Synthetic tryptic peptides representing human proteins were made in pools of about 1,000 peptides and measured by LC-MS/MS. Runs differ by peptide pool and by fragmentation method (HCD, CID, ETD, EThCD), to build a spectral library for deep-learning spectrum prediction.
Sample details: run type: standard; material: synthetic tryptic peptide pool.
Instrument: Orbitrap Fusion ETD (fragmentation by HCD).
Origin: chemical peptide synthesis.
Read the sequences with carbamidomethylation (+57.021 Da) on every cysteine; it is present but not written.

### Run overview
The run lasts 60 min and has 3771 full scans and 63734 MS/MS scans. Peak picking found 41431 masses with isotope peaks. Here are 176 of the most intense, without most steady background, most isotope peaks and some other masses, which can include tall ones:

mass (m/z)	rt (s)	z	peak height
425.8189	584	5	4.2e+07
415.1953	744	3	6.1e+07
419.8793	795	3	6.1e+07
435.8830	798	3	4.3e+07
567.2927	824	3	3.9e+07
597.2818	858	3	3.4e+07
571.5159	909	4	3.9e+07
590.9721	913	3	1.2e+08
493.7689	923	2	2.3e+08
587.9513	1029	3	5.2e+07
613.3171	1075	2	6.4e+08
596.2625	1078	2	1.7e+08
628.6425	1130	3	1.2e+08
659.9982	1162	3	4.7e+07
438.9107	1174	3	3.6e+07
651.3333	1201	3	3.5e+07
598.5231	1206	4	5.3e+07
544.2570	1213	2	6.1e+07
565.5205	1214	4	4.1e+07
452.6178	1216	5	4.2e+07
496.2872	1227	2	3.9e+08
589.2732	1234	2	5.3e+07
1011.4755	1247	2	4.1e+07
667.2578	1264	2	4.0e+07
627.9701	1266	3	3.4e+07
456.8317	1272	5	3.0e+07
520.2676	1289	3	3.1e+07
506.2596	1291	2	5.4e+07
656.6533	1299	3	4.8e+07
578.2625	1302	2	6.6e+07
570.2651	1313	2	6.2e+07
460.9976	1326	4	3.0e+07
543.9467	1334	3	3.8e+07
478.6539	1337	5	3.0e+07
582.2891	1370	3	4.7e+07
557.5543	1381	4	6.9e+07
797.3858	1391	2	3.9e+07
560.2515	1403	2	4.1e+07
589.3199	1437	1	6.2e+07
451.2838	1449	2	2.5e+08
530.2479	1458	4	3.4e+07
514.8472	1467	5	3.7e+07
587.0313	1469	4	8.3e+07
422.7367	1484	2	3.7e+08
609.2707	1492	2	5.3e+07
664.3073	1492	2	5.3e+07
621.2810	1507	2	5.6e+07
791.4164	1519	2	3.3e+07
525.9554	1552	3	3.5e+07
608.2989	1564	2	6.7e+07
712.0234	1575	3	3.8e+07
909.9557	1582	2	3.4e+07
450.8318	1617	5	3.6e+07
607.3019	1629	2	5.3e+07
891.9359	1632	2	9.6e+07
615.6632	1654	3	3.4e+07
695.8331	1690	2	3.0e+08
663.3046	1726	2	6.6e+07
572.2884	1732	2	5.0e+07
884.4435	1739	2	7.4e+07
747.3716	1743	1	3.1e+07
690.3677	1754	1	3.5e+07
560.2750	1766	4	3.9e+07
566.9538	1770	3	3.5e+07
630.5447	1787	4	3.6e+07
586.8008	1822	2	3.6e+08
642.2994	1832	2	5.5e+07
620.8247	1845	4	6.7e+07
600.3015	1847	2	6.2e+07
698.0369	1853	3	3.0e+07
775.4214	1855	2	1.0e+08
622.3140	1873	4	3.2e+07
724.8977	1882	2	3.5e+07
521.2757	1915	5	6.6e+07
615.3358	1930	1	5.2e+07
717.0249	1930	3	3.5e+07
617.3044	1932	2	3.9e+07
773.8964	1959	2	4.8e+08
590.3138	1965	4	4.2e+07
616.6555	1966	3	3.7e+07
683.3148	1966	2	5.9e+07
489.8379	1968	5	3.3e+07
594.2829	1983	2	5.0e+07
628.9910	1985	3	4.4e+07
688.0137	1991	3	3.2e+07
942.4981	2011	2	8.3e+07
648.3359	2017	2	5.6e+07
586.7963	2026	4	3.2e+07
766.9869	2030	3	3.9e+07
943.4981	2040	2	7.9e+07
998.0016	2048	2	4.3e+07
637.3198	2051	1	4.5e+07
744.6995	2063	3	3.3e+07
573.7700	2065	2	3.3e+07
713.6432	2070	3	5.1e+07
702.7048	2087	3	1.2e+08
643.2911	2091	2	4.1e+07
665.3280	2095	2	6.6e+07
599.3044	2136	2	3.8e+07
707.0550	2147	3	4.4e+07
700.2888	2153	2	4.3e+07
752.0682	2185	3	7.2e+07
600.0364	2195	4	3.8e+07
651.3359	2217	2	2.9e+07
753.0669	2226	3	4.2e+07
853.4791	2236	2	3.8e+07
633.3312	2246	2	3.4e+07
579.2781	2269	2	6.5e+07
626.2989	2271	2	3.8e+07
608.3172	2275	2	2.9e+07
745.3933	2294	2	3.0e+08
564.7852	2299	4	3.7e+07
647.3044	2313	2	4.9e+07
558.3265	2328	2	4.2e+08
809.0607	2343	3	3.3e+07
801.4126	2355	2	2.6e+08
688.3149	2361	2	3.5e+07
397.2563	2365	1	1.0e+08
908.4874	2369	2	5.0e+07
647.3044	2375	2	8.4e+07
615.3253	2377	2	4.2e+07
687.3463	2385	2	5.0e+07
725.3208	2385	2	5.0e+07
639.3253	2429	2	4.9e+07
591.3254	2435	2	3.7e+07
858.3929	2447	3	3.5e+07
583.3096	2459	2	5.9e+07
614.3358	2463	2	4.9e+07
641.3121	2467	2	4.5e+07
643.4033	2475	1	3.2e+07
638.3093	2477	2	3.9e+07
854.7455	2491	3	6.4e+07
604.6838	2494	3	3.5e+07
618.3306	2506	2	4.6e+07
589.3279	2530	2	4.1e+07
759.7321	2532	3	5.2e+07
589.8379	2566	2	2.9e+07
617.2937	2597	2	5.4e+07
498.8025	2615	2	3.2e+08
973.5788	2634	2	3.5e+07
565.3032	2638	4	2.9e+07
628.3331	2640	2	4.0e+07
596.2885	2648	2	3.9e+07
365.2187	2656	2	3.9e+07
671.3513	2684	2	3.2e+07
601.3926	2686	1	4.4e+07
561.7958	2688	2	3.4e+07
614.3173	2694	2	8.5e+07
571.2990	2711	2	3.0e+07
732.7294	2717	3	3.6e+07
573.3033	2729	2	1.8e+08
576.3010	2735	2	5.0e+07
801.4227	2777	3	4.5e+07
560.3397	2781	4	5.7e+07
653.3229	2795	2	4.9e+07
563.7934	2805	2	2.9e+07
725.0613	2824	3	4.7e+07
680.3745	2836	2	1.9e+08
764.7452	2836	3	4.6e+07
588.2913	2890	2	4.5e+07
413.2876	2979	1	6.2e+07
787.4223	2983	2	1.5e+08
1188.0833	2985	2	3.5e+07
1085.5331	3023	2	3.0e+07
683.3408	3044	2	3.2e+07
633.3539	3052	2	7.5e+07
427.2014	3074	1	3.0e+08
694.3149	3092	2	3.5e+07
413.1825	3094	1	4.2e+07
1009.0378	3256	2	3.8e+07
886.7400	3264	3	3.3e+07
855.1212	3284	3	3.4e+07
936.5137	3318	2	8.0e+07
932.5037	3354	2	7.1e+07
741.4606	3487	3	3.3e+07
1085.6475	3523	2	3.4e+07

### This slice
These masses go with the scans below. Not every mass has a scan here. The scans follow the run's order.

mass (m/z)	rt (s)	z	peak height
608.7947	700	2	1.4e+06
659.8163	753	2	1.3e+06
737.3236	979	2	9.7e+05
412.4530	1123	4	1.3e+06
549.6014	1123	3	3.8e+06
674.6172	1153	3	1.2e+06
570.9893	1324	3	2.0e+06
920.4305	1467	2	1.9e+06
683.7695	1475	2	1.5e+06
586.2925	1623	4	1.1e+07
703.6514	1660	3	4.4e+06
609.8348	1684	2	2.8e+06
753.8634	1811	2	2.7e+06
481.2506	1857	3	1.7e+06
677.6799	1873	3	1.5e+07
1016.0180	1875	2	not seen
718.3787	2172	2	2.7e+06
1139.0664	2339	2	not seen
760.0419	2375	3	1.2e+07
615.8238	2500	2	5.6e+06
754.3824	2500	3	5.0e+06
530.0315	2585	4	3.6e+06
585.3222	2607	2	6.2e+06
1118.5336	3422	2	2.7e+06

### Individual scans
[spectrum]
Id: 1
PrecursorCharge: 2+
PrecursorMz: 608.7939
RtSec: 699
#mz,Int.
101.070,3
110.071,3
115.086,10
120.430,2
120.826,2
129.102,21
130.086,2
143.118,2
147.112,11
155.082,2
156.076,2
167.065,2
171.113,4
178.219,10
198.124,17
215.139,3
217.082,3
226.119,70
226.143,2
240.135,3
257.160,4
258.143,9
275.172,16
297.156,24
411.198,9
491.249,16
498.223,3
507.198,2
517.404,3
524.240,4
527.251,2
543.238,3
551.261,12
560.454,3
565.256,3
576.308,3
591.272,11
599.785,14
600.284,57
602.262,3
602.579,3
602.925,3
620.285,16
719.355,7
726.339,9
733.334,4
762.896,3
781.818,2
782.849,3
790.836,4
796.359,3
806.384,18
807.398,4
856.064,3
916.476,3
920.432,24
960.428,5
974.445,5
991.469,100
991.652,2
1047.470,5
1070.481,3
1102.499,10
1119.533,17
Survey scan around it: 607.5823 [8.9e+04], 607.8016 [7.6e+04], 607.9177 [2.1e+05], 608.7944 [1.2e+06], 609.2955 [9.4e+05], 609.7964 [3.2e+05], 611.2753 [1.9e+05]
Annotated peaks:
  101.070 immonium Q
  129.102 y1-H2O
  130.086 y1-NH3
  147.112 y1
  198.124 a2
  217.082 int. ES
  226.119 b2
  257.160 y2-H2O
  258.143 y2-NH3
  275.172 y2
  297.156 b3
  411.198 b4
  491.249 y4
  498.223 b5
  551.261 y10-H2O++
  599.785 precursor-H2O++
  600.284 precursor-NH3++
  602.262 y5-H2O
  620.285 y5
  719.355 y6
  726.339 b7
  796.359 b8-NH3
  806.384 y7
  807.398 y7 13C
  920.432 y8
  974.445 y9-NH3
  991.469 y9
  1070.481 b10
  1102.499 y10-NH3
  1119.533 y10
Potential peptides: {"PQANSVESEQK": "99%"}

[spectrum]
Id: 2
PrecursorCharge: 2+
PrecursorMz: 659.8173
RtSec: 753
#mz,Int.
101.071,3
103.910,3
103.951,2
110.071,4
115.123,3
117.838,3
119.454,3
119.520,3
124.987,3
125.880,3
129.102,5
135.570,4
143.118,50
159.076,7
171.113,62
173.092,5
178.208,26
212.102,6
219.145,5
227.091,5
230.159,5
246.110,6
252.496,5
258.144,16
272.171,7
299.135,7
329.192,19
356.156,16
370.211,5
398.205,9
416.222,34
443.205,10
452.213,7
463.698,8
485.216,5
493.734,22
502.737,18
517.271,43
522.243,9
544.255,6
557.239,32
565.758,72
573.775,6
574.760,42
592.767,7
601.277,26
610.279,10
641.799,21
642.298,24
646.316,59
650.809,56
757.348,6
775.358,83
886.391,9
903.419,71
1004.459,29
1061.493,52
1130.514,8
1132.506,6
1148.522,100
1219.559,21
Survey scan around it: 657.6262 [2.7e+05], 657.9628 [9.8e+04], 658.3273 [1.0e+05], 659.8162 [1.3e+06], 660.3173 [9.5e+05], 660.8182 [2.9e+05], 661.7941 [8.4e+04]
Annotated peaks:
  101.071 immonium Q
  143.118 a2
  159.076 int. AS
  171.113 b2
  246.110 int. SGT
  258.144 b3
  272.171 y2
  329.192 y3
  398.205 b5-H2O
  416.222 b5
  443.205 y8-H2O++
  452.213 y8++
  493.734 y9-H2O++
  502.737 y9++
  517.271 y5
  522.243 y10-H2O++
  565.758 y11-H2O++
  574.760 y11++
  601.277 y12-H2O++
  610.279 y12++
  646.316 y6
  650.809 precursor-H2O++
  757.348 y7-H2O
  775.358 y7
  886.391 b9-NH3
  903.419 b9
  1004.459 y9
  1061.493 y10
  1130.514 y11-H2O
  1148.522 y11
  1219.559 y12
Potential peptides: {"VASGTQEETSGPR": "99%"}

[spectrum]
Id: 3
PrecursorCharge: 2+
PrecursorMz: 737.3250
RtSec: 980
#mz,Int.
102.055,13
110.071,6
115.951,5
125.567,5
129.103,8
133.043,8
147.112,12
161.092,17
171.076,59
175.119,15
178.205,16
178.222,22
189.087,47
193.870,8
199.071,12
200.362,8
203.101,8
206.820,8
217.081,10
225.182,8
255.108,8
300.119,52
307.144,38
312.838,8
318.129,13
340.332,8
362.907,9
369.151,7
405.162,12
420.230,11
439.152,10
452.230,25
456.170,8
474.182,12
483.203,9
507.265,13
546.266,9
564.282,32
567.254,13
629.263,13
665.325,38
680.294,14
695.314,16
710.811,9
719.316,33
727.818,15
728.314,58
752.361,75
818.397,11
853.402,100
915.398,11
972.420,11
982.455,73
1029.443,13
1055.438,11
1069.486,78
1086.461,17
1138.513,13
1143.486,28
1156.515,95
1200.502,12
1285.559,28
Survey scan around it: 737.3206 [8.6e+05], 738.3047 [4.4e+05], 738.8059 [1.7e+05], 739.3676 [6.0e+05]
Annotated peaks:
  102.055 immonium E
  129.103 y1-H2O
  133.043 immonium C(cam)
  147.112 y1
  161.092 a2
  171.076 b2-H2O
  189.087 b2
  199.071 int. ES-H2O
  217.081 int. ES
  300.119 b3-H2O
  307.144 y2
  318.129 b3
  405.162 b4
  420.230 y3
  474.182 b5-H2O
  507.265 y4
  546.266 y5-H2O
  564.282 y5
  665.325 y6
  728.314 precursor-H2O++
  752.361 y7
  853.402 y8
  982.455 y9
  1069.486 y10
  1138.513 y11-H2O
  1156.515 y11
  1285.559 y12
Potential peptides: {"STESSETSTGSLCK": "99%"}

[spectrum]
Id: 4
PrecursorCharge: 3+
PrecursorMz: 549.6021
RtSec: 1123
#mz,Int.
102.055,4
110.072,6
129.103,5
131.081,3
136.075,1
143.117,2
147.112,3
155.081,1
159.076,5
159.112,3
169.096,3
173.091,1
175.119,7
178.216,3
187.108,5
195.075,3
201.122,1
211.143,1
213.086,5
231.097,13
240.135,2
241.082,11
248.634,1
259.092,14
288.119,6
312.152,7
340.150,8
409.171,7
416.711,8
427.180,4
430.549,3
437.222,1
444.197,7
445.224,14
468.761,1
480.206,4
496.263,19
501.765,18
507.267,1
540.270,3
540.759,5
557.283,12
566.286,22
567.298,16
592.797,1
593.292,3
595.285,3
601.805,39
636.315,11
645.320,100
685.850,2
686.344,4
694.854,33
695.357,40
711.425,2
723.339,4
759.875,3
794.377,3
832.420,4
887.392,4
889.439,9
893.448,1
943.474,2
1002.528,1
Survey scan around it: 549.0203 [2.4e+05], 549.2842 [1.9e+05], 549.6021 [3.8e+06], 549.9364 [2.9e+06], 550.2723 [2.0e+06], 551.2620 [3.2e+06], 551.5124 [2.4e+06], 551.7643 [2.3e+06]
Annotated peaks:
  102.055 a1
  110.072 immonium H
  131.081 int. SA-CO
  159.076 int. SA
  159.112 int. VS-CO
  169.096 int. AP
  175.119 y1
  187.108 int. VS
  231.097 a2
  241.082 b2-H2O
  248.634 y4++
  259.092 b2
  288.119 int. SAE
  340.150 b3-H2O
  416.711 y7++
  427.180 b4-H2O
  430.549 y12+++
  445.224 y8++
  496.263 y4
  501.765 y9++
  557.283 y10-H2O++
  566.286 y10++
  567.298 y5
  592.797 y11-H2O++
  593.292 y11-NH3++
  601.805 y11++
  636.315 y12-H2O++
  645.320 y12++
  685.850 y13-H2O++
  686.344 y13-NH3++
  694.854 y13++
  695.357 y6
  832.420 y7
  889.439 y8
  1002.528 y9
Potential peptides: {"EEVSAELGHQAPSHR": "99%"}

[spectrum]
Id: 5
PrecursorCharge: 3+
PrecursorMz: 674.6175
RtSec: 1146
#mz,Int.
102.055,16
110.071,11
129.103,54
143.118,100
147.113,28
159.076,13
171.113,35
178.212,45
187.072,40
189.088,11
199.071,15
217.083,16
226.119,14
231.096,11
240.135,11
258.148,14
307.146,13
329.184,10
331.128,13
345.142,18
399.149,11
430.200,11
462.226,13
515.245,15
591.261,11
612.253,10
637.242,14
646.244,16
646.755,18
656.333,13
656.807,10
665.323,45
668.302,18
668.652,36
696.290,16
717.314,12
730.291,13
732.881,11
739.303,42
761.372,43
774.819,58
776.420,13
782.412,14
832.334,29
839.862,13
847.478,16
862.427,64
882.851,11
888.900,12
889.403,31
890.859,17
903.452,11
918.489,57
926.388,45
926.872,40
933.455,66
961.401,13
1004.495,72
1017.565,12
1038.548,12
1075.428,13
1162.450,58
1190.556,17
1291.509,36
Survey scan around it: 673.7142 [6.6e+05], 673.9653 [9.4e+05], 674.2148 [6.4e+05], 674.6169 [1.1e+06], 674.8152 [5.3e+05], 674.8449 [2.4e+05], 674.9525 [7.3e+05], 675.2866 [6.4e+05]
Annotated peaks:
  102.055 immonium E
  110.071 immonium H
  129.103 y1-H2O
  143.118 a2
  147.113 y1
  171.113 b2
  240.135 b3-H2O
  258.148 b3
  307.146 y2
  331.128 int. ESN
  430.200 int. VESN
  515.245 y4
  612.253 y5-H2O
  637.242 y11-H2O++
  646.244 y11++
  646.755 y11++ 13C
  717.314 y6
  730.291 y13-H2O++
  739.303 y13++
  774.819 y14++
  832.334 y7
  882.851 y16++
  926.388 y17++
  961.401 y8
  1075.428 y9
  1162.450 y10
  1190.556 b12
  1291.509 y11
Potential peptides: {"GLSSEASVESNEDSDHACK": "99%"}

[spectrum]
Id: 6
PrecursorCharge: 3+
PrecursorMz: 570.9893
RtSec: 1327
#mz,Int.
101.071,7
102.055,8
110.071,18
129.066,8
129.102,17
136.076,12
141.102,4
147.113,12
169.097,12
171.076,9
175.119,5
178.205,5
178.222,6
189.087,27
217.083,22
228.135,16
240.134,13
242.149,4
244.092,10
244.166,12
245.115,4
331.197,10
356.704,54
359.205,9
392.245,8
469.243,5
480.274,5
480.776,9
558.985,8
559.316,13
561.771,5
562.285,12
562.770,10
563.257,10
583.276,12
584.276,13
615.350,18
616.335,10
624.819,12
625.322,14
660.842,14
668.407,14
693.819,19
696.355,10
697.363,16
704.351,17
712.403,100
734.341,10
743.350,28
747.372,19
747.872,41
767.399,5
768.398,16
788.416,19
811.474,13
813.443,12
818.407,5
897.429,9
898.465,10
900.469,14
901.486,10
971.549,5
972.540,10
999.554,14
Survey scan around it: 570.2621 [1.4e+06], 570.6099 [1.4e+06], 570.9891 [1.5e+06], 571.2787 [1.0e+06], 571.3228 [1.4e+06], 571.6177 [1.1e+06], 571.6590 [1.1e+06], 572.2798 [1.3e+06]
Annotated peaks:
  101.071 immonium Q
  129.102 y1-H2O
  147.113 y1
  228.135 int. AGV
  242.149 b2
  244.166 y2
  331.197 y3
  356.704 b6++
  469.243 int. PGAGVS
  615.350 y7
  712.403 b6
  811.474 b7
  813.443 y9
  900.469 y10
  901.486 y10 13C
  971.549 a9
  999.554 b9
Potential peptides: {"IQRVSQVSTPGAGVSPK": "99%"}

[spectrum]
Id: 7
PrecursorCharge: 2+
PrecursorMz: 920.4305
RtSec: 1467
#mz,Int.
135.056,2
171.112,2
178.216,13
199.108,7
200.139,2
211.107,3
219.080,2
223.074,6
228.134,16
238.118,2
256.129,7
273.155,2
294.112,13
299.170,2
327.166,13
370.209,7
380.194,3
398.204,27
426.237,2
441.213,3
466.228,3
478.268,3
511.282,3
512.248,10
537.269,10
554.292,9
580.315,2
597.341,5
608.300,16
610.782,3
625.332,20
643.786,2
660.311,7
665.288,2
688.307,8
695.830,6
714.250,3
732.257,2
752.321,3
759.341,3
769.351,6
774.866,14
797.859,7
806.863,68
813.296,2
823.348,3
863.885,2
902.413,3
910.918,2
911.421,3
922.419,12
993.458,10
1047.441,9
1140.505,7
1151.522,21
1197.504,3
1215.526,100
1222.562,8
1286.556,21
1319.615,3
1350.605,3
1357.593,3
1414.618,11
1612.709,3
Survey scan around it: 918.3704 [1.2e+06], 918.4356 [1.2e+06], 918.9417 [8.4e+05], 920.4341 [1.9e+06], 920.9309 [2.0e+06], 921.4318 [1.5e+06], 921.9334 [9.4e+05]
Annotated peaks:
  171.112 int. AV
  199.108 int. PT
  200.139 a2
  211.107 b2-NH3
  219.080 int. AM(ox)
  223.074 y2
  228.134 b2
  238.118 int. PTG-H2O
  256.129 int. PTG
  294.112 y3
  327.166 int. PTGA
  398.204 int. PTGAA
  426.237 b4
  466.228 b5-NH3
  537.269 b6-NH3
  554.292 b6
  597.341 a7
  608.300 b7-NH3
  625.332 b7
  643.786 y14++
  688.307 y7
  759.341 y8
  774.866 y18-CH4SO++
  797.859 y18-H2O++
  806.863 y18++
  863.885 y19++
  911.421 precursor-H2O++
  993.458 b11-NH3
  1047.441 y11
  1151.522 y13-CH4SO
  1197.504 y13-H2O
  1215.526 y13
  1222.562 y14-CH4SO
  1286.556 y14
  1350.605 y16-CH4SO
  1357.593 y15
  1414.618 y16
  1612.709 y18
Potential peptides: {"LNPTGAAPAGCAAHSAVAM(ox)G": "99%"}

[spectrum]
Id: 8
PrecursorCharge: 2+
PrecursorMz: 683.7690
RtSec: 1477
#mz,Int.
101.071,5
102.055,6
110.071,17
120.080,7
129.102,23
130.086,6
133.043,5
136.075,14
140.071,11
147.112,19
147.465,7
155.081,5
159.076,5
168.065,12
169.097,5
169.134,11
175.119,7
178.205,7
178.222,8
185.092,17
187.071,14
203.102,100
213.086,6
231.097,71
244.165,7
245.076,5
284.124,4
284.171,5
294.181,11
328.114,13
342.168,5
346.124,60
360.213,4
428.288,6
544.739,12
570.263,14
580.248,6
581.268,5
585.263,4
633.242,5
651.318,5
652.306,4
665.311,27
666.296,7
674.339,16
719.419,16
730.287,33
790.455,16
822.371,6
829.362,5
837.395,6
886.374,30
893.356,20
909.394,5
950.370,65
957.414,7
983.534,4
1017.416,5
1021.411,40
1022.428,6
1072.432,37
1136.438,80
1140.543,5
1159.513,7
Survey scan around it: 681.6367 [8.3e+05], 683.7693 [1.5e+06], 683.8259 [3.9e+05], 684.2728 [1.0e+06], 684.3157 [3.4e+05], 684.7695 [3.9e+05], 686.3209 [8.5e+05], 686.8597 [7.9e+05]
Annotated peaks:
  102.055 immonium E
  120.080 immonium F
  129.102 y1-H2O
  130.086 y1-NH3
  133.043 immonium C(cam)
  136.075 immonium Y
  147.112 y1
  159.076 int. DA-CO
  187.071 int. DA
  203.102 a2
  213.086 b2-H2O
  231.097 b2
  245.076 int. ED
  294.181 y2
  328.114 b3-H2O
  346.124 b3
  570.263 y4
  633.242 y10++
  666.296 y5-CH4SO
  730.287 y5
  829.362 y6-CH4SO
  886.374 y7-CH4SO
  893.356 y6
  950.370 y7
  957.414 y8-CH4SO
  1021.411 y8
  1022.428 y8 13C
  1072.432 y9-CH4SO
  1136.438 y9
Potential peptides: {"TEDAGYCM(ox)EFK": "99%"}

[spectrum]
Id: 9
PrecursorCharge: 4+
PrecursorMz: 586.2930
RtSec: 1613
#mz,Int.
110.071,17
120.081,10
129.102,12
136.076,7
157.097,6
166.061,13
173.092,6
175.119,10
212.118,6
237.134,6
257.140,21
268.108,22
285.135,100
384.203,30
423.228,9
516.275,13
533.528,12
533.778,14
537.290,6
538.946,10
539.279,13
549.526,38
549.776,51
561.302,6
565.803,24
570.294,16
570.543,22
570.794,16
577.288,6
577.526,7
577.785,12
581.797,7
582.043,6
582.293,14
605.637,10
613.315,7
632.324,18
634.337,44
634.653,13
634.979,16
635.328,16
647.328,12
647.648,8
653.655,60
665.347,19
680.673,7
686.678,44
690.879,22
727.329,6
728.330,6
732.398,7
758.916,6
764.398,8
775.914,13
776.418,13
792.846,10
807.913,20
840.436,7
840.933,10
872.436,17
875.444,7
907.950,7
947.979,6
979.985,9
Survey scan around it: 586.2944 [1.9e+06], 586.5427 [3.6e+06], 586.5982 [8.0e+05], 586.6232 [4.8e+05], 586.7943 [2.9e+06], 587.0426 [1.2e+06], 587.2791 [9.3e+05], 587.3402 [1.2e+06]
Annotated peaks:
  110.071 immonium H
  120.081 immonium F
  129.102 int. VG-CO
  136.076 immonium Y
  157.097 int. VG
  175.119 y1
  237.134 int. HV
  257.140 a2
  285.135 b2
  384.203 b3
  423.228 y11+++
  516.275 y9++
  538.946 y14+++
  539.279 y14+++ 13C
  549.526 y20++++
  549.776 y20++++ 13C
  565.803 y10++
  570.294 precursor-CH4SO++++
  570.543 precursor-CH4SO++++ 13C
  570.794 precursor-CH4SO++++ 13C2
  581.797 precursor-H2O++++
  582.043 precursor-NH3++++
  582.293 precursor-NH3++++ 13C
  605.637 y16+++
  634.337 y11++
  634.653 y17+++
  634.979 y17+++ 13C
  653.655 y18+++
  680.673 b19+++
  686.678 y19+++
  690.879 y12++
  728.330 b7
  732.398 y13-CH4SO++
  764.398 y13++
  775.914 y14-CH4SO++
  776.418 y14-CH4SO++ 13C
  807.913 y14++
  840.436 y15-CH4SO++
  840.933 y15-CH4SO++ 13C
  872.436 y15++
  875.444 y8
  907.950 y16++
  947.979 y18-CH4SO++
  979.985 y18++
Potential peptides: {"FHVGSAESM(ox)LHVRPGGYTPQR": "99%"}

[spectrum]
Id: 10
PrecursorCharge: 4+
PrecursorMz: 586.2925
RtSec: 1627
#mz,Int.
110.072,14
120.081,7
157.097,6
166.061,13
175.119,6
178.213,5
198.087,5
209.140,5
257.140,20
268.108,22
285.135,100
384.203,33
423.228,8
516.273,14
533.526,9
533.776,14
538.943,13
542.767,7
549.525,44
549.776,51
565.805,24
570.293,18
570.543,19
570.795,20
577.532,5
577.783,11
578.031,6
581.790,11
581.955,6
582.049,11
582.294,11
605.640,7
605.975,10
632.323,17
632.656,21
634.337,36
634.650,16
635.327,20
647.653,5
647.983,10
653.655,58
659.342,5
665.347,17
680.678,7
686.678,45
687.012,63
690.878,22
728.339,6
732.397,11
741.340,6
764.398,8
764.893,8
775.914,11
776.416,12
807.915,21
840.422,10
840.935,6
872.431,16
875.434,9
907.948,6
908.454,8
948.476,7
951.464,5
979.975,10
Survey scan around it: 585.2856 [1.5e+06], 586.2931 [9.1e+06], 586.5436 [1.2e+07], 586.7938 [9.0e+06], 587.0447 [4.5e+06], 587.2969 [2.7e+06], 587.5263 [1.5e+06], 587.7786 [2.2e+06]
Same precursor as scan 9 and at about the same time. Recurring here: that scan's y15++, y16++, y16+++, y17+++, y18++, y18+++, y19+++ and y20++++.
Annotated peaks:
  110.072 immonium H
  120.081 immonium F
  157.097 int. VG
  175.119 y1
  257.140 a2
  285.135 b2
  384.203 b3
  423.228 y11+++
  516.273 y9++
  538.943 y14+++
  549.525 y20++++
  549.776 y20++++ 13C
  565.805 y10++
  570.293 precursor-CH4SO++++
  570.543 precursor-CH4SO++++ 13C
  570.795 precursor-CH4SO++++ 13C2
  581.790 precursor-H2O++++
  581.955 y15+++
  582.049 precursor-H2O++++ 13C
  582.294 precursor-H2O++++ 13C2
  605.640 y16+++
  605.975 y16+++ 13C
  634.337 y11++
  634.650 y17+++
  653.655 y18+++
  686.678 y19+++
  687.012 y19+++ 13C
  690.878 y12++
  728.339 b7
  732.397 y13-CH4SO++
  764.398 y13++
  764.893 y13++ 13C
  775.914 y14-CH4SO++
  776.416 y14-CH4SO++ 13C
  807.915 y14++
  872.431 y15++
  875.434 y8
  907.948 y16++
  908.454 y16++ 13C
  951.464 y17++
  979.975 y18++
Potential peptides: {"FHVGSAESM(ox)LHVRPGGYTPQR": "99%"}

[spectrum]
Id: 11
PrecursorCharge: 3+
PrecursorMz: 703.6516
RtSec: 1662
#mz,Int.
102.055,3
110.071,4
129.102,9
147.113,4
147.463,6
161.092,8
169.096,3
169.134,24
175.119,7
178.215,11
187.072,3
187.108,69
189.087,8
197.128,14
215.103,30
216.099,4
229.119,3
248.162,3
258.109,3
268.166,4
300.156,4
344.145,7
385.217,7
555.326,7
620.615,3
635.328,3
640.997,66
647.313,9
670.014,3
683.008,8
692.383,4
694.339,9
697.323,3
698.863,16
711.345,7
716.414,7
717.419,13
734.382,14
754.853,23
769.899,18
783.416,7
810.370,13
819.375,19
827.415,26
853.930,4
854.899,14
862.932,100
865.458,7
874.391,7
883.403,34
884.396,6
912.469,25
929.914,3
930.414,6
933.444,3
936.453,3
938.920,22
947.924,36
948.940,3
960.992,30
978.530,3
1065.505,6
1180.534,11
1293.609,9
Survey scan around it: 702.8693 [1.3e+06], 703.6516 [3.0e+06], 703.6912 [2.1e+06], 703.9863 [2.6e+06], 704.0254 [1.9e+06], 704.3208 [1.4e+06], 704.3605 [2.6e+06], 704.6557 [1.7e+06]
Annotated peaks:
  102.055 immonium E
  110.071 immonium H
  129.102 y1-H2O
  147.113 y1
  187.072 int. EG
  187.108 a2
  215.103 b2
  216.099 int. SQ
  229.119 int. VE
  248.162 y2
  258.109 int. EGA
  344.145 b3
  385.217 y3
  555.326 y5
  647.313 y11++
  692.383 y6
  711.345 y12++
  754.853 y13++
  810.370 y14-H2O++
  819.375 y14++
  854.899 y15++
  874.391 y16-H2O++
  883.403 y16++
  936.453 y8
  938.920 y17-H2O++
  947.924 y17++
  1065.505 y9
  1180.534 y10
  1293.609 y11
Potential peptides: {"DVEGAESQLDEDEHGLHTK": "99%"}

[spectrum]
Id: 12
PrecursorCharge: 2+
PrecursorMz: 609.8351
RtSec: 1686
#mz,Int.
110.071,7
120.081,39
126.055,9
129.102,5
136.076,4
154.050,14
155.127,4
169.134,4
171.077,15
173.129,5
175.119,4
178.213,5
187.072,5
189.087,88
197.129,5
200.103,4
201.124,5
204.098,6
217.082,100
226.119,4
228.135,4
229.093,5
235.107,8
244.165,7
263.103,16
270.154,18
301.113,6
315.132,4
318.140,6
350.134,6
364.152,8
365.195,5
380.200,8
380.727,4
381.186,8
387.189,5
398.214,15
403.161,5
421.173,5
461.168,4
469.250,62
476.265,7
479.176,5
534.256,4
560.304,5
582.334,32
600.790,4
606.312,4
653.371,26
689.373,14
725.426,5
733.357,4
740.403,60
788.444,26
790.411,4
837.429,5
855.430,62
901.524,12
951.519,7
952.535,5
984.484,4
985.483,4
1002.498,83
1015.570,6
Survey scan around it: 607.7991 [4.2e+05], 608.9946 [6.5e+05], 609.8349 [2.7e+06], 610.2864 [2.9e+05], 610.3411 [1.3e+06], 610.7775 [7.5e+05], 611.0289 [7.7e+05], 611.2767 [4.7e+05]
Annotated peaks:
  110.071 immonium H
  187.072 y2-NH3
  204.098 y2
  228.135 b3
  301.113 y3-NH3
  318.140 y3
  365.195 b4
  560.304 y11++
  689.373 b7
  740.403 y7-NH3
  788.444 b8
  901.524 b9
  1015.570 b10
Potential peptides: {"VAGHPNIVINNA": "99%"}

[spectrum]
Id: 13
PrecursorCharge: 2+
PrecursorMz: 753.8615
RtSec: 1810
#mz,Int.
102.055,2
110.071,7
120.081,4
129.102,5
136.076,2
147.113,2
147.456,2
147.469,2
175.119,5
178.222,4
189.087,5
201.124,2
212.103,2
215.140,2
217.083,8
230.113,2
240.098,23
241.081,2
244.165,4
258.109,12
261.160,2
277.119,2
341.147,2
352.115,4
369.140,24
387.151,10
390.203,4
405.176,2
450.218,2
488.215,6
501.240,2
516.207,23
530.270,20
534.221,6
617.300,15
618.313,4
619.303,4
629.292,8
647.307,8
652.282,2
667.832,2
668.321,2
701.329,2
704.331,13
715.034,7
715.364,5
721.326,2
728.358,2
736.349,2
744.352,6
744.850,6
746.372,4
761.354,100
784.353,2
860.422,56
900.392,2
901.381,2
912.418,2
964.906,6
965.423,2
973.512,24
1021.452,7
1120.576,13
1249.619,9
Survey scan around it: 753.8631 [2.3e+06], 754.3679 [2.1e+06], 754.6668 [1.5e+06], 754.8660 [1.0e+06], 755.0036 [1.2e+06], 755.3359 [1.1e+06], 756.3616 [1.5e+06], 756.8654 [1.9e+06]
Annotated peaks:
  102.055 a1
  120.081 immonium F
  175.119 y1
  212.103 int. PGG
  230.113 a2
  240.098 b2-H2O
  241.081 b2-NH3
  258.109 b2
  261.160 int. FL
  277.119 int. EF
  369.140 b3-H2O
  387.151 b3
  390.203 int. EFL
  405.176 int. QEF
  516.207 b4-H2O
  530.270 y6
  534.221 b4
  617.300 y7
  618.313 y7 13C
  619.303 a5
  629.292 b5-H2O
  647.307 b5
  704.331 y8
  728.358 b6-H2O
  746.372 b6
  761.354 y9
  860.422 y10
  973.512 y11
  1120.576 y12
  1249.619 y13
Potential peptides: {"EQEFLVGSSPGGSGR": "99%"}

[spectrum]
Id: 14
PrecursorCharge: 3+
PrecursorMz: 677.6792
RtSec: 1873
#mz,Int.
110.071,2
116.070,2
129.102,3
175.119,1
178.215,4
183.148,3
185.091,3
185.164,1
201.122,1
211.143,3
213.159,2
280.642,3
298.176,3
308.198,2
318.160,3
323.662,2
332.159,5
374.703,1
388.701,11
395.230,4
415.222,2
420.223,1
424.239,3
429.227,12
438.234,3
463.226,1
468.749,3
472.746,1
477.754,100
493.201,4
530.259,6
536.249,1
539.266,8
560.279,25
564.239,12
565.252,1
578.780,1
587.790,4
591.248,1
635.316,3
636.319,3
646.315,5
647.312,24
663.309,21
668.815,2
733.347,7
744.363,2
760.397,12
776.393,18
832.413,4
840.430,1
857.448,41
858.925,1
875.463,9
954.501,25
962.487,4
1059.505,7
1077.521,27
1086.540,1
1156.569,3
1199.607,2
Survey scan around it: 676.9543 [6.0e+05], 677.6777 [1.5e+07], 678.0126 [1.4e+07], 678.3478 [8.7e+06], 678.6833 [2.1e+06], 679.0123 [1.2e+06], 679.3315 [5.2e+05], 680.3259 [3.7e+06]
Annotated peaks:
  110.071 immonium H
  175.119 y1
  183.148 int. PL-CO
  185.091 int. SP
  185.164 int. VL-CO
  201.122 int. LS
  211.143 int. PL
  213.159 int. VL
  280.642 y5++
  298.176 int. PLS
  308.198 int. PPL
  332.159 b6++
  388.701 b7++
  395.230 int. PPLS
  415.222 int. LVSD
  420.223 y8-H2O++
  429.227 y8++
  438.234 b8++
  463.226 y4
  468.749 y9-H2O++
  472.746 b9-H2O++
  477.754 y9++
  493.201 b4
  530.259 b10-H2O++
  536.249 a5
  539.266 b10++
  560.279 y5
  564.239 b5
  565.252 b5 13C
  578.780 y11++
  587.790 b11++
  635.316 a6
  636.319 b12++
  647.312 y6
  663.309 b6
  760.397 y7
  776.393 b7
  840.430 y8-NH3
  857.448 y8
  875.463 b8
  954.501 y9
  962.487 b9
  1059.505 b10-H2O
  1077.521 b10
  1156.569 y11
Potential peptides: {"PEEHAVLVSDPPLSPSSNR": "99%"}

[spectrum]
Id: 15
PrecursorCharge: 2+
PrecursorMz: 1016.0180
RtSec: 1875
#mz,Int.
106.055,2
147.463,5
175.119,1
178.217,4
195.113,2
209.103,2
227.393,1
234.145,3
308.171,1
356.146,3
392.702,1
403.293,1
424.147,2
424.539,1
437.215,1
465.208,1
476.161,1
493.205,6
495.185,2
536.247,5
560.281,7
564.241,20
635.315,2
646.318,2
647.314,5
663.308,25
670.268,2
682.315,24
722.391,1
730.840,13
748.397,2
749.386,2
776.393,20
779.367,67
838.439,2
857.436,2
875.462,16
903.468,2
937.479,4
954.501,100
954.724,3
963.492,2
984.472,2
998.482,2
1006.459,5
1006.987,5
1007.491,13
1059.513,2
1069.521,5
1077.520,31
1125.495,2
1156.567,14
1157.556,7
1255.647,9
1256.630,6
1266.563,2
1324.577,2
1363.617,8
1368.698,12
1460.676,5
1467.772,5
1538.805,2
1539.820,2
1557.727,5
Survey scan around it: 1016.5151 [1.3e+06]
Same neutral mass as scan 14, at another charge and at about the same time. Recurring here: scan 14's b8, b10, y1, y5, y6, y8, y9 and y11.
Annotated peaks:
  175.119 y1
  195.113 int. PP
  209.103 int. HA
  308.171 int. HAV
  356.146 b3
  437.215 int. EHAV
  465.208 a4
  493.205 b4
  536.247 a5
  560.281 y5
  564.241 b5
  635.315 a6
  647.314 y6
  663.308 b6
  748.397 a7
  776.393 b7
  838.439 y16++
  857.436 y8
  875.462 b8
  937.479 y9-NH3
  954.501 y9
  1006.987 precursor-H2O++
  1007.491 precursor-NH3++
  1059.513 b10-H2O
  1069.521 y10
  1077.520 b10
  1156.567 y11
  1157.556 y11 13C
  1255.647 y12
  1256.630 y12 13C
  1368.698 y13
  1467.772 y14
  1538.805 y15
  1539.820 y15 13C
Potential peptides: {"PEEHAVLVSDPPLSPSSNR": "90%"}

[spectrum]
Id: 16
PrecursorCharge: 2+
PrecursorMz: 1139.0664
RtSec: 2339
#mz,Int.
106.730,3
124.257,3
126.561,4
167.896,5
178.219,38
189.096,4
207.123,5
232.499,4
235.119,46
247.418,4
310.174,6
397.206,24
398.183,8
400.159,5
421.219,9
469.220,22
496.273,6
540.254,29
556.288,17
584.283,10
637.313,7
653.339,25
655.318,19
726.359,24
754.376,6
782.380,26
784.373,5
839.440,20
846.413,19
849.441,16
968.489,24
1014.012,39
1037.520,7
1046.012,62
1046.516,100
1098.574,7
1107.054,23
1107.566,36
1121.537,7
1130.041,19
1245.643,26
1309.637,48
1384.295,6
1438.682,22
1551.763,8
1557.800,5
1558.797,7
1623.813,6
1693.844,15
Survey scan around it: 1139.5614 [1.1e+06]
Annotated peaks:
  310.174 y2
  397.206 y3
  398.183 int. PHY
  421.219 b4
  469.220 int. PHYA
  496.273 y4
  540.254 int. PHYAA
  556.288 a5
  584.283 b5
  637.313 b6-H2O
  653.339 int. PHYAAI
  655.318 b6
  726.359 b7
  839.440 b8
  968.489 b9
  1014.012 y19-CH4SO++
  1046.012 y19++
  1046.516 y19++ 13C
  1107.054 precursor-CH4SO++
  1107.566 precursor-CH4SO++ 13C
  1130.041 precursor-H2O++
  1245.643 y12-CH4SO
  1309.637 y12
  1438.682 y13
  1551.763 y14
  1558.797 y15-CH4SO
  1693.844 y16
Potential peptides: {"SVPHYAAIEPDGNGLM(ox)IVSYK": "99%"}

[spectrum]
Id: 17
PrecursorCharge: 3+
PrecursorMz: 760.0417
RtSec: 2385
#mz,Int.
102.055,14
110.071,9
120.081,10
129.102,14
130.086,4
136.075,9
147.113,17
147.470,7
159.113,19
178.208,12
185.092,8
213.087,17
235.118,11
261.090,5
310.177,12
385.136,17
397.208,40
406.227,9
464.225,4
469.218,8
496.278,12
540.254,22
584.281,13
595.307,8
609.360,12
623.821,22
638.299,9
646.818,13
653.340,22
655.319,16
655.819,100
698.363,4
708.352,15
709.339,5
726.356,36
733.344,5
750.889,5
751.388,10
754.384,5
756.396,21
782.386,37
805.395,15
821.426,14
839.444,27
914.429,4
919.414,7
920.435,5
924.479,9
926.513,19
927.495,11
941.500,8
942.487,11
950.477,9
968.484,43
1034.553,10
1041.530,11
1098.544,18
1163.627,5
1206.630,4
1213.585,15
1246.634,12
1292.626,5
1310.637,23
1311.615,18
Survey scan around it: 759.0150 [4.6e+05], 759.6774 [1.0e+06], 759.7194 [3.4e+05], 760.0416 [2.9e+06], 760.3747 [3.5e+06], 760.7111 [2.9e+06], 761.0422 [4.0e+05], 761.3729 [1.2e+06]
Relative to scan 16, the neutral mass is about 0.99 Da heavier. Recurring here: scan 16's b5, b6, b7, b8, b9, y2, y3 and y4. Moved by the same mass: that scan's y12 to 1310.637.
Annotated peaks:
  102.055 immonium E
  110.071 immonium H
  129.102 y1-H2O
  130.086 y1-NH3
  136.075 immonium Y
  147.113 y1
  159.113 a2
  185.092 int. PD-CO
  213.087 int. PD
  235.118 int. PH
  310.177 y2
  385.136 int. PDGN(deam)
  397.208 y3
  469.218 int. PHYA
  496.278 y4
  540.254 int. PHYAA
  584.281 b5
  609.360 y5
  623.821 y12-CH4SO++
  646.818 y12-H2O++
  653.340 int. PHYAAI
  655.319 b6
  655.819 y12++
  698.363 a7
  708.352 b7-H2O
  726.356 b7
  756.396 y6
  821.426 b8-H2O
  839.444 b8
  926.513 y8
  950.477 b9-H2O
  968.484 b9
  1034.553 y10-CH4SO
  1041.530 y9
  1098.544 y10
  1213.585 y11
  1246.634 y12-CH4SO
  1292.626 y12-H2O
  1310.637 y12
Potential peptides: {"SVPHYAAIEPDGN(deam)GLM(ox)IVSYK": "98%"}

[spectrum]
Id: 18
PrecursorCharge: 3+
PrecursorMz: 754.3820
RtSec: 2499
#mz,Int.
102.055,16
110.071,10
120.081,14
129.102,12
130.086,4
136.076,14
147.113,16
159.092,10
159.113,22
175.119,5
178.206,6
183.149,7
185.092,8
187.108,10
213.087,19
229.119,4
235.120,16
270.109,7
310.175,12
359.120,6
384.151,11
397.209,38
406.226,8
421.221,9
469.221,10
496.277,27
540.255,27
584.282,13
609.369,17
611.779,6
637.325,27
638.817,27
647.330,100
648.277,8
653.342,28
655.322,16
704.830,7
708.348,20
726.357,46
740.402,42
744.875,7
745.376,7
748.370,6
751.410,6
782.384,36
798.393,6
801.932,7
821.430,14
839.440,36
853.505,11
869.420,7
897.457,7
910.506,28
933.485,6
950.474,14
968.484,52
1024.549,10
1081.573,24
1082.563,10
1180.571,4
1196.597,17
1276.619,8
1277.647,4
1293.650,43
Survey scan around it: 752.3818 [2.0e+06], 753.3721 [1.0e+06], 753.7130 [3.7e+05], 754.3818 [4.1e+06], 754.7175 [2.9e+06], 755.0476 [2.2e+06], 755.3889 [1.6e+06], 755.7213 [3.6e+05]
Relative to scan 16, this peptide measures about 15.99 Da lighter. The peaks in common include scan 16's b5, b6, b7, b8, b9, y2, y3 and y4. Moved by the same mass: that scan's y12 to 1293.650.
Annotated peaks:
  102.055 immonium E
  110.071 immonium H
  129.102 y1-H2O
  130.086 y1-NH3
  136.076 immonium Y
  147.113 y1
  159.113 a2
  185.092 int. PD-CO
  187.108 b2
  213.087 int. PD
  235.120 int. PH
  270.109 int. PDG
  310.175 y2
  384.151 int. PDGN
  397.209 y3
  421.221 b4
  469.221 int. PHYA
  496.277 y4
  540.255 int. PHYAA
  584.282 b5
  638.817 y12-NH3++
  647.330 y12++
  653.342 int. PHYAAI
  655.322 b6
  704.830 b14++
  708.348 b7-H2O
  726.357 b7
  740.402 y6
  748.370 precursor-H2O+++
  821.430 b8-H2O
  839.440 b8
  910.506 y8
  950.474 b9-H2O
  968.484 b9
  1024.549 y9
  1081.573 y10
  1082.563 y10 13C
  1180.571 b11
  1196.597 y11
  1276.619 y12-NH3
  1293.650 y12
Potential peptides: {"SVPHYAAIEPDGNGLMIVSYK": "99%"}

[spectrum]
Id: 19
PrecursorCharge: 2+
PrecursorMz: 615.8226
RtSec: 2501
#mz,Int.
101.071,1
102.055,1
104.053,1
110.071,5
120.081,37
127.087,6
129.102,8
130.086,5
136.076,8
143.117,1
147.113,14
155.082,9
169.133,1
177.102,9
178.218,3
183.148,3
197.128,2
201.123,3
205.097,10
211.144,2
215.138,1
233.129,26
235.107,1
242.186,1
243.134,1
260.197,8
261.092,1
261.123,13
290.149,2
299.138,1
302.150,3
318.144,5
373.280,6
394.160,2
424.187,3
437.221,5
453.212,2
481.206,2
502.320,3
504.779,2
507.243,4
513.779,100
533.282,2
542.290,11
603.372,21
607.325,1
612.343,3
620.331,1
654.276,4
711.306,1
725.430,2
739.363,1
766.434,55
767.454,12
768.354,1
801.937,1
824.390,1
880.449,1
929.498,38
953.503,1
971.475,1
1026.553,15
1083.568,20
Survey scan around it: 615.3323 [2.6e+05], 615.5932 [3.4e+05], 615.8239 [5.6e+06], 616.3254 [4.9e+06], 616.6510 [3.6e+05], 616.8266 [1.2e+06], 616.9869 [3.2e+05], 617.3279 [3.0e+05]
Annotated peaks:
  102.055 immonium E
  120.081 immonium F
  127.087 int. GP-CO
  129.102 y1-H2O
  130.086 y1-NH3
  136.076 immonium Y
  147.113 y1
  155.082 int. GP
  177.102 a2
  205.097 b2
  215.138 int. EI-CO
  233.129 int. PY-CO
  242.186 y2-H2O
  243.134 int. EI
  260.197 y2
  261.123 int. PY
  302.150 b3
  318.144 int. GPY
  373.280 y3
  394.160 int. YTE
  424.187 int. PYY
  481.206 int. GPYY
  502.320 y4
  504.779 y8-H2O++
  507.243 int. YTEI
  513.779 y8++
  533.282 y9-H2O++
  542.290 y9++
  603.372 y5
  654.276 int. PYYTE
  766.434 y6
  929.498 y7
  1026.553 y8
  1083.568 y9
Potential peptides: {"FGPYYTEILK": "99%"}

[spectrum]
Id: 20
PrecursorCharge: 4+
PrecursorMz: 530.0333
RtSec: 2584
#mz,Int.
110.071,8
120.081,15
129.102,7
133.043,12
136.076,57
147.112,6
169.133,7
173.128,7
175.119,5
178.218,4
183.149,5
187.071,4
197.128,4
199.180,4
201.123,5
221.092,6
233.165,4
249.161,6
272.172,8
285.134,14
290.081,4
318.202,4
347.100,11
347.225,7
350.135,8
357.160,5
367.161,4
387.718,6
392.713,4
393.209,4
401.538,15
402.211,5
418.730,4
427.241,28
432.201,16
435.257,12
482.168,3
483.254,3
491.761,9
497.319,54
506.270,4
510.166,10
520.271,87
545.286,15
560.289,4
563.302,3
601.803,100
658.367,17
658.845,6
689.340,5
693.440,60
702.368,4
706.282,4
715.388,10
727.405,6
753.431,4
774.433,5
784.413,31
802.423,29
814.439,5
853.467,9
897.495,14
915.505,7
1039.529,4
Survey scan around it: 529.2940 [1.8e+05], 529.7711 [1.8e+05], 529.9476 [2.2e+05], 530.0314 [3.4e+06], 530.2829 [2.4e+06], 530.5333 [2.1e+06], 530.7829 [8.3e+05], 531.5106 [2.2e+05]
Annotated peaks:
  110.071 immonium H
  120.081 immonium F
  133.043 immonium C(cam)
  136.076 immonium Y
  169.133 int. PV-CO
  173.128 int. SI-CO
  175.119 y1
  187.071 int. GE
  197.128 int. PV
  201.123 int. SI
  221.092 int. YG
  249.161 y4++
  272.172 y2
  285.134 b2
  290.081 int. EC
  347.100 int. GEC
  347.225 y6++
  350.135 int. YGE
  357.160 int. CPV
  392.713 b7-H2O++
  401.538 y10+++
  418.730 y7-NH3++
  427.241 y7++
  432.201 b3
  483.254 y8-NH3++
  491.761 y8++
  497.319 y4
  510.166 int. YGEC
  520.271 y9++
  545.286 b4
  601.803 y10++
  658.367 b5
  693.440 y6
  715.388 b6
  774.433 a7
  784.413 b7-H2O
  802.423 b7
  853.467 y7
  897.495 b8-H2O
  915.505 b8
  1039.529 y9
Potential peptides: {"FHFLLGSIYGECPVPKPR": "99%"}

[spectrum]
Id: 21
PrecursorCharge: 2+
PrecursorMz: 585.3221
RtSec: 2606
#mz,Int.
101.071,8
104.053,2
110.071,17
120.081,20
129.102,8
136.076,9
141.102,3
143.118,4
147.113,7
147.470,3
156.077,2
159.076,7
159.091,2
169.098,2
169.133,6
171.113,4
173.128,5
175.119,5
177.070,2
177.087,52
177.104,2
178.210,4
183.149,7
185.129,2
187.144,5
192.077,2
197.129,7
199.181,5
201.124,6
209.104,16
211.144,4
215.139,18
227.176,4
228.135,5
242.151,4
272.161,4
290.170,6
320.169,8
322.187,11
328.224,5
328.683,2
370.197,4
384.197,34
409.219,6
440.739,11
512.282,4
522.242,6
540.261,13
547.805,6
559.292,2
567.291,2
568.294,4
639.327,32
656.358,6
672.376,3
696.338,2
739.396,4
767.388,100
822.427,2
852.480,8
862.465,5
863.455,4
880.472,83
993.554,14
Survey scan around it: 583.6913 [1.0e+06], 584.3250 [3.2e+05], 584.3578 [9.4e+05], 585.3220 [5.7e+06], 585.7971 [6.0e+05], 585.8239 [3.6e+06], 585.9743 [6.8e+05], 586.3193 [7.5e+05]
Annotated peaks:
  101.071 immonium Q
  104.053 immonium M
  110.071 immonium H
  159.076 y2-H2O
  173.128 int. LS-CO
  177.087 y2
  187.144 int. IT-CO
  197.129 int. IT-H2O
  199.181 int. II-CO
  201.124 int. LS
  209.104 b2
  215.139 int. IT
  227.176 int. II
  228.135 int. VQ
  242.151 int. QI
  272.161 y3-H2O
  290.170 y3
  320.169 b6++
  322.187 b3
  328.224 int. IIT
  384.197 b7++
  409.219 b4
  440.739 b8++
  540.261 b5
  547.805 b10++
  639.327 b6
  739.396 a7
  767.388 b7
  852.480 a8
  862.465 b8-H2O
  863.455 b8-H2O 13C
  880.472 b8
  993.554 b9
Potential peptides: {"AHLSMVQIITG": "99%"}

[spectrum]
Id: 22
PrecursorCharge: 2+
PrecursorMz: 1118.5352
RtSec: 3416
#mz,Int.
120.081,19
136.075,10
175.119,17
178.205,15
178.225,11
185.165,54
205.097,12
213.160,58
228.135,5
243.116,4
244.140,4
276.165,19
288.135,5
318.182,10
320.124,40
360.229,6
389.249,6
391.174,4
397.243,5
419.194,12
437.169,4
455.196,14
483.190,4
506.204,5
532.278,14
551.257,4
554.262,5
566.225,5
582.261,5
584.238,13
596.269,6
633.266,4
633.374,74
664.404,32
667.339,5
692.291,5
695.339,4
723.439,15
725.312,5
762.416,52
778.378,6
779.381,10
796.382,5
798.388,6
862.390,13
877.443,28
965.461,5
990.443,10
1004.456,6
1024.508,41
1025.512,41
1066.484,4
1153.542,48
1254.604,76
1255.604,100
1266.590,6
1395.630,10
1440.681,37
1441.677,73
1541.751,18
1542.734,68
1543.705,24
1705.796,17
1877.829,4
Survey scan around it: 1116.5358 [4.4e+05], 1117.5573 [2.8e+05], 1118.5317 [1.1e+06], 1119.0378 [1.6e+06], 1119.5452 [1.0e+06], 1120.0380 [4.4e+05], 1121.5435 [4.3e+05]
Annotated peaks:
  120.081 immonium F
  136.075 immonium Y
  175.119 y1
  185.165 a2
  205.097 int. FG
  213.160 b2
  276.165 y2
  288.135 int. TW
  320.124 int. FGD
  360.229 b3
  389.249 y3
  419.194 int. VFGD
  437.169 int. GDYT
  483.190 int. FGDY
  532.278 b5
  566.225 int. DYTW
  633.374 y5
  667.339 a6
  695.339 b6
  762.416 y6
  778.378 b7-H2O
  796.382 b7
  877.443 y7
  1024.508 y8
  1025.512 y8 13C
  1153.542 y9
  1254.604 y10
  1255.604 y10 13C
  1440.681 y11
Potential peptides: {"IVFGDYTWTEFDEPFLTR": "99%"}

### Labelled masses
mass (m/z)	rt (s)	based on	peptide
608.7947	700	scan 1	PQANSVESEQK
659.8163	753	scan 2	VASGTQEETSGPR
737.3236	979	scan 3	STESSETSTGSLCK
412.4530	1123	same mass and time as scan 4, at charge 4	EEVSAELGHQAPSHR
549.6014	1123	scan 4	EEVSAELGHQAPSHR
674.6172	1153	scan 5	GLSSEASVESNEDSDHACK
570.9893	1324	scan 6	IQRVSQVSTPGAGVSPK
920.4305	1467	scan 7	LNPTGAAPAGCAAHSAVAM(ox)G
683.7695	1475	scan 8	TEDAGYCM(ox)EFK
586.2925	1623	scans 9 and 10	FHVGSAESM(ox)LHVRPGGYTPQR
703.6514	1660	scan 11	DVEGAESQLDEDEHGLHTK
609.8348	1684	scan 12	VAGHPNIVINNA
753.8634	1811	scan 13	EQEFLVGSSPGGSGR
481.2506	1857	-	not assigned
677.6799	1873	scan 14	PEEHAVLVSDPPLSPSSNR
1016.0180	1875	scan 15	PEEHAVLVSDPPLSPSSNR
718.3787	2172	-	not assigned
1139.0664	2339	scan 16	SVPHYAAIEPDGNGLM(ox)IVSYK
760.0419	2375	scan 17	SVPHYAAIEPDGN(deam)GLM(ox)IVSYK
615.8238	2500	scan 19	FGPYYTEILK
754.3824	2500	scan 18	SVPHYAAIEPDGNGLMIVSYK
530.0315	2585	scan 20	FHFLLGSIYGECPVPKPR
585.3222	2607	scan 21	AHLSMVQIITG
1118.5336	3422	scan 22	IVFGDYTWTEFDEPFLTR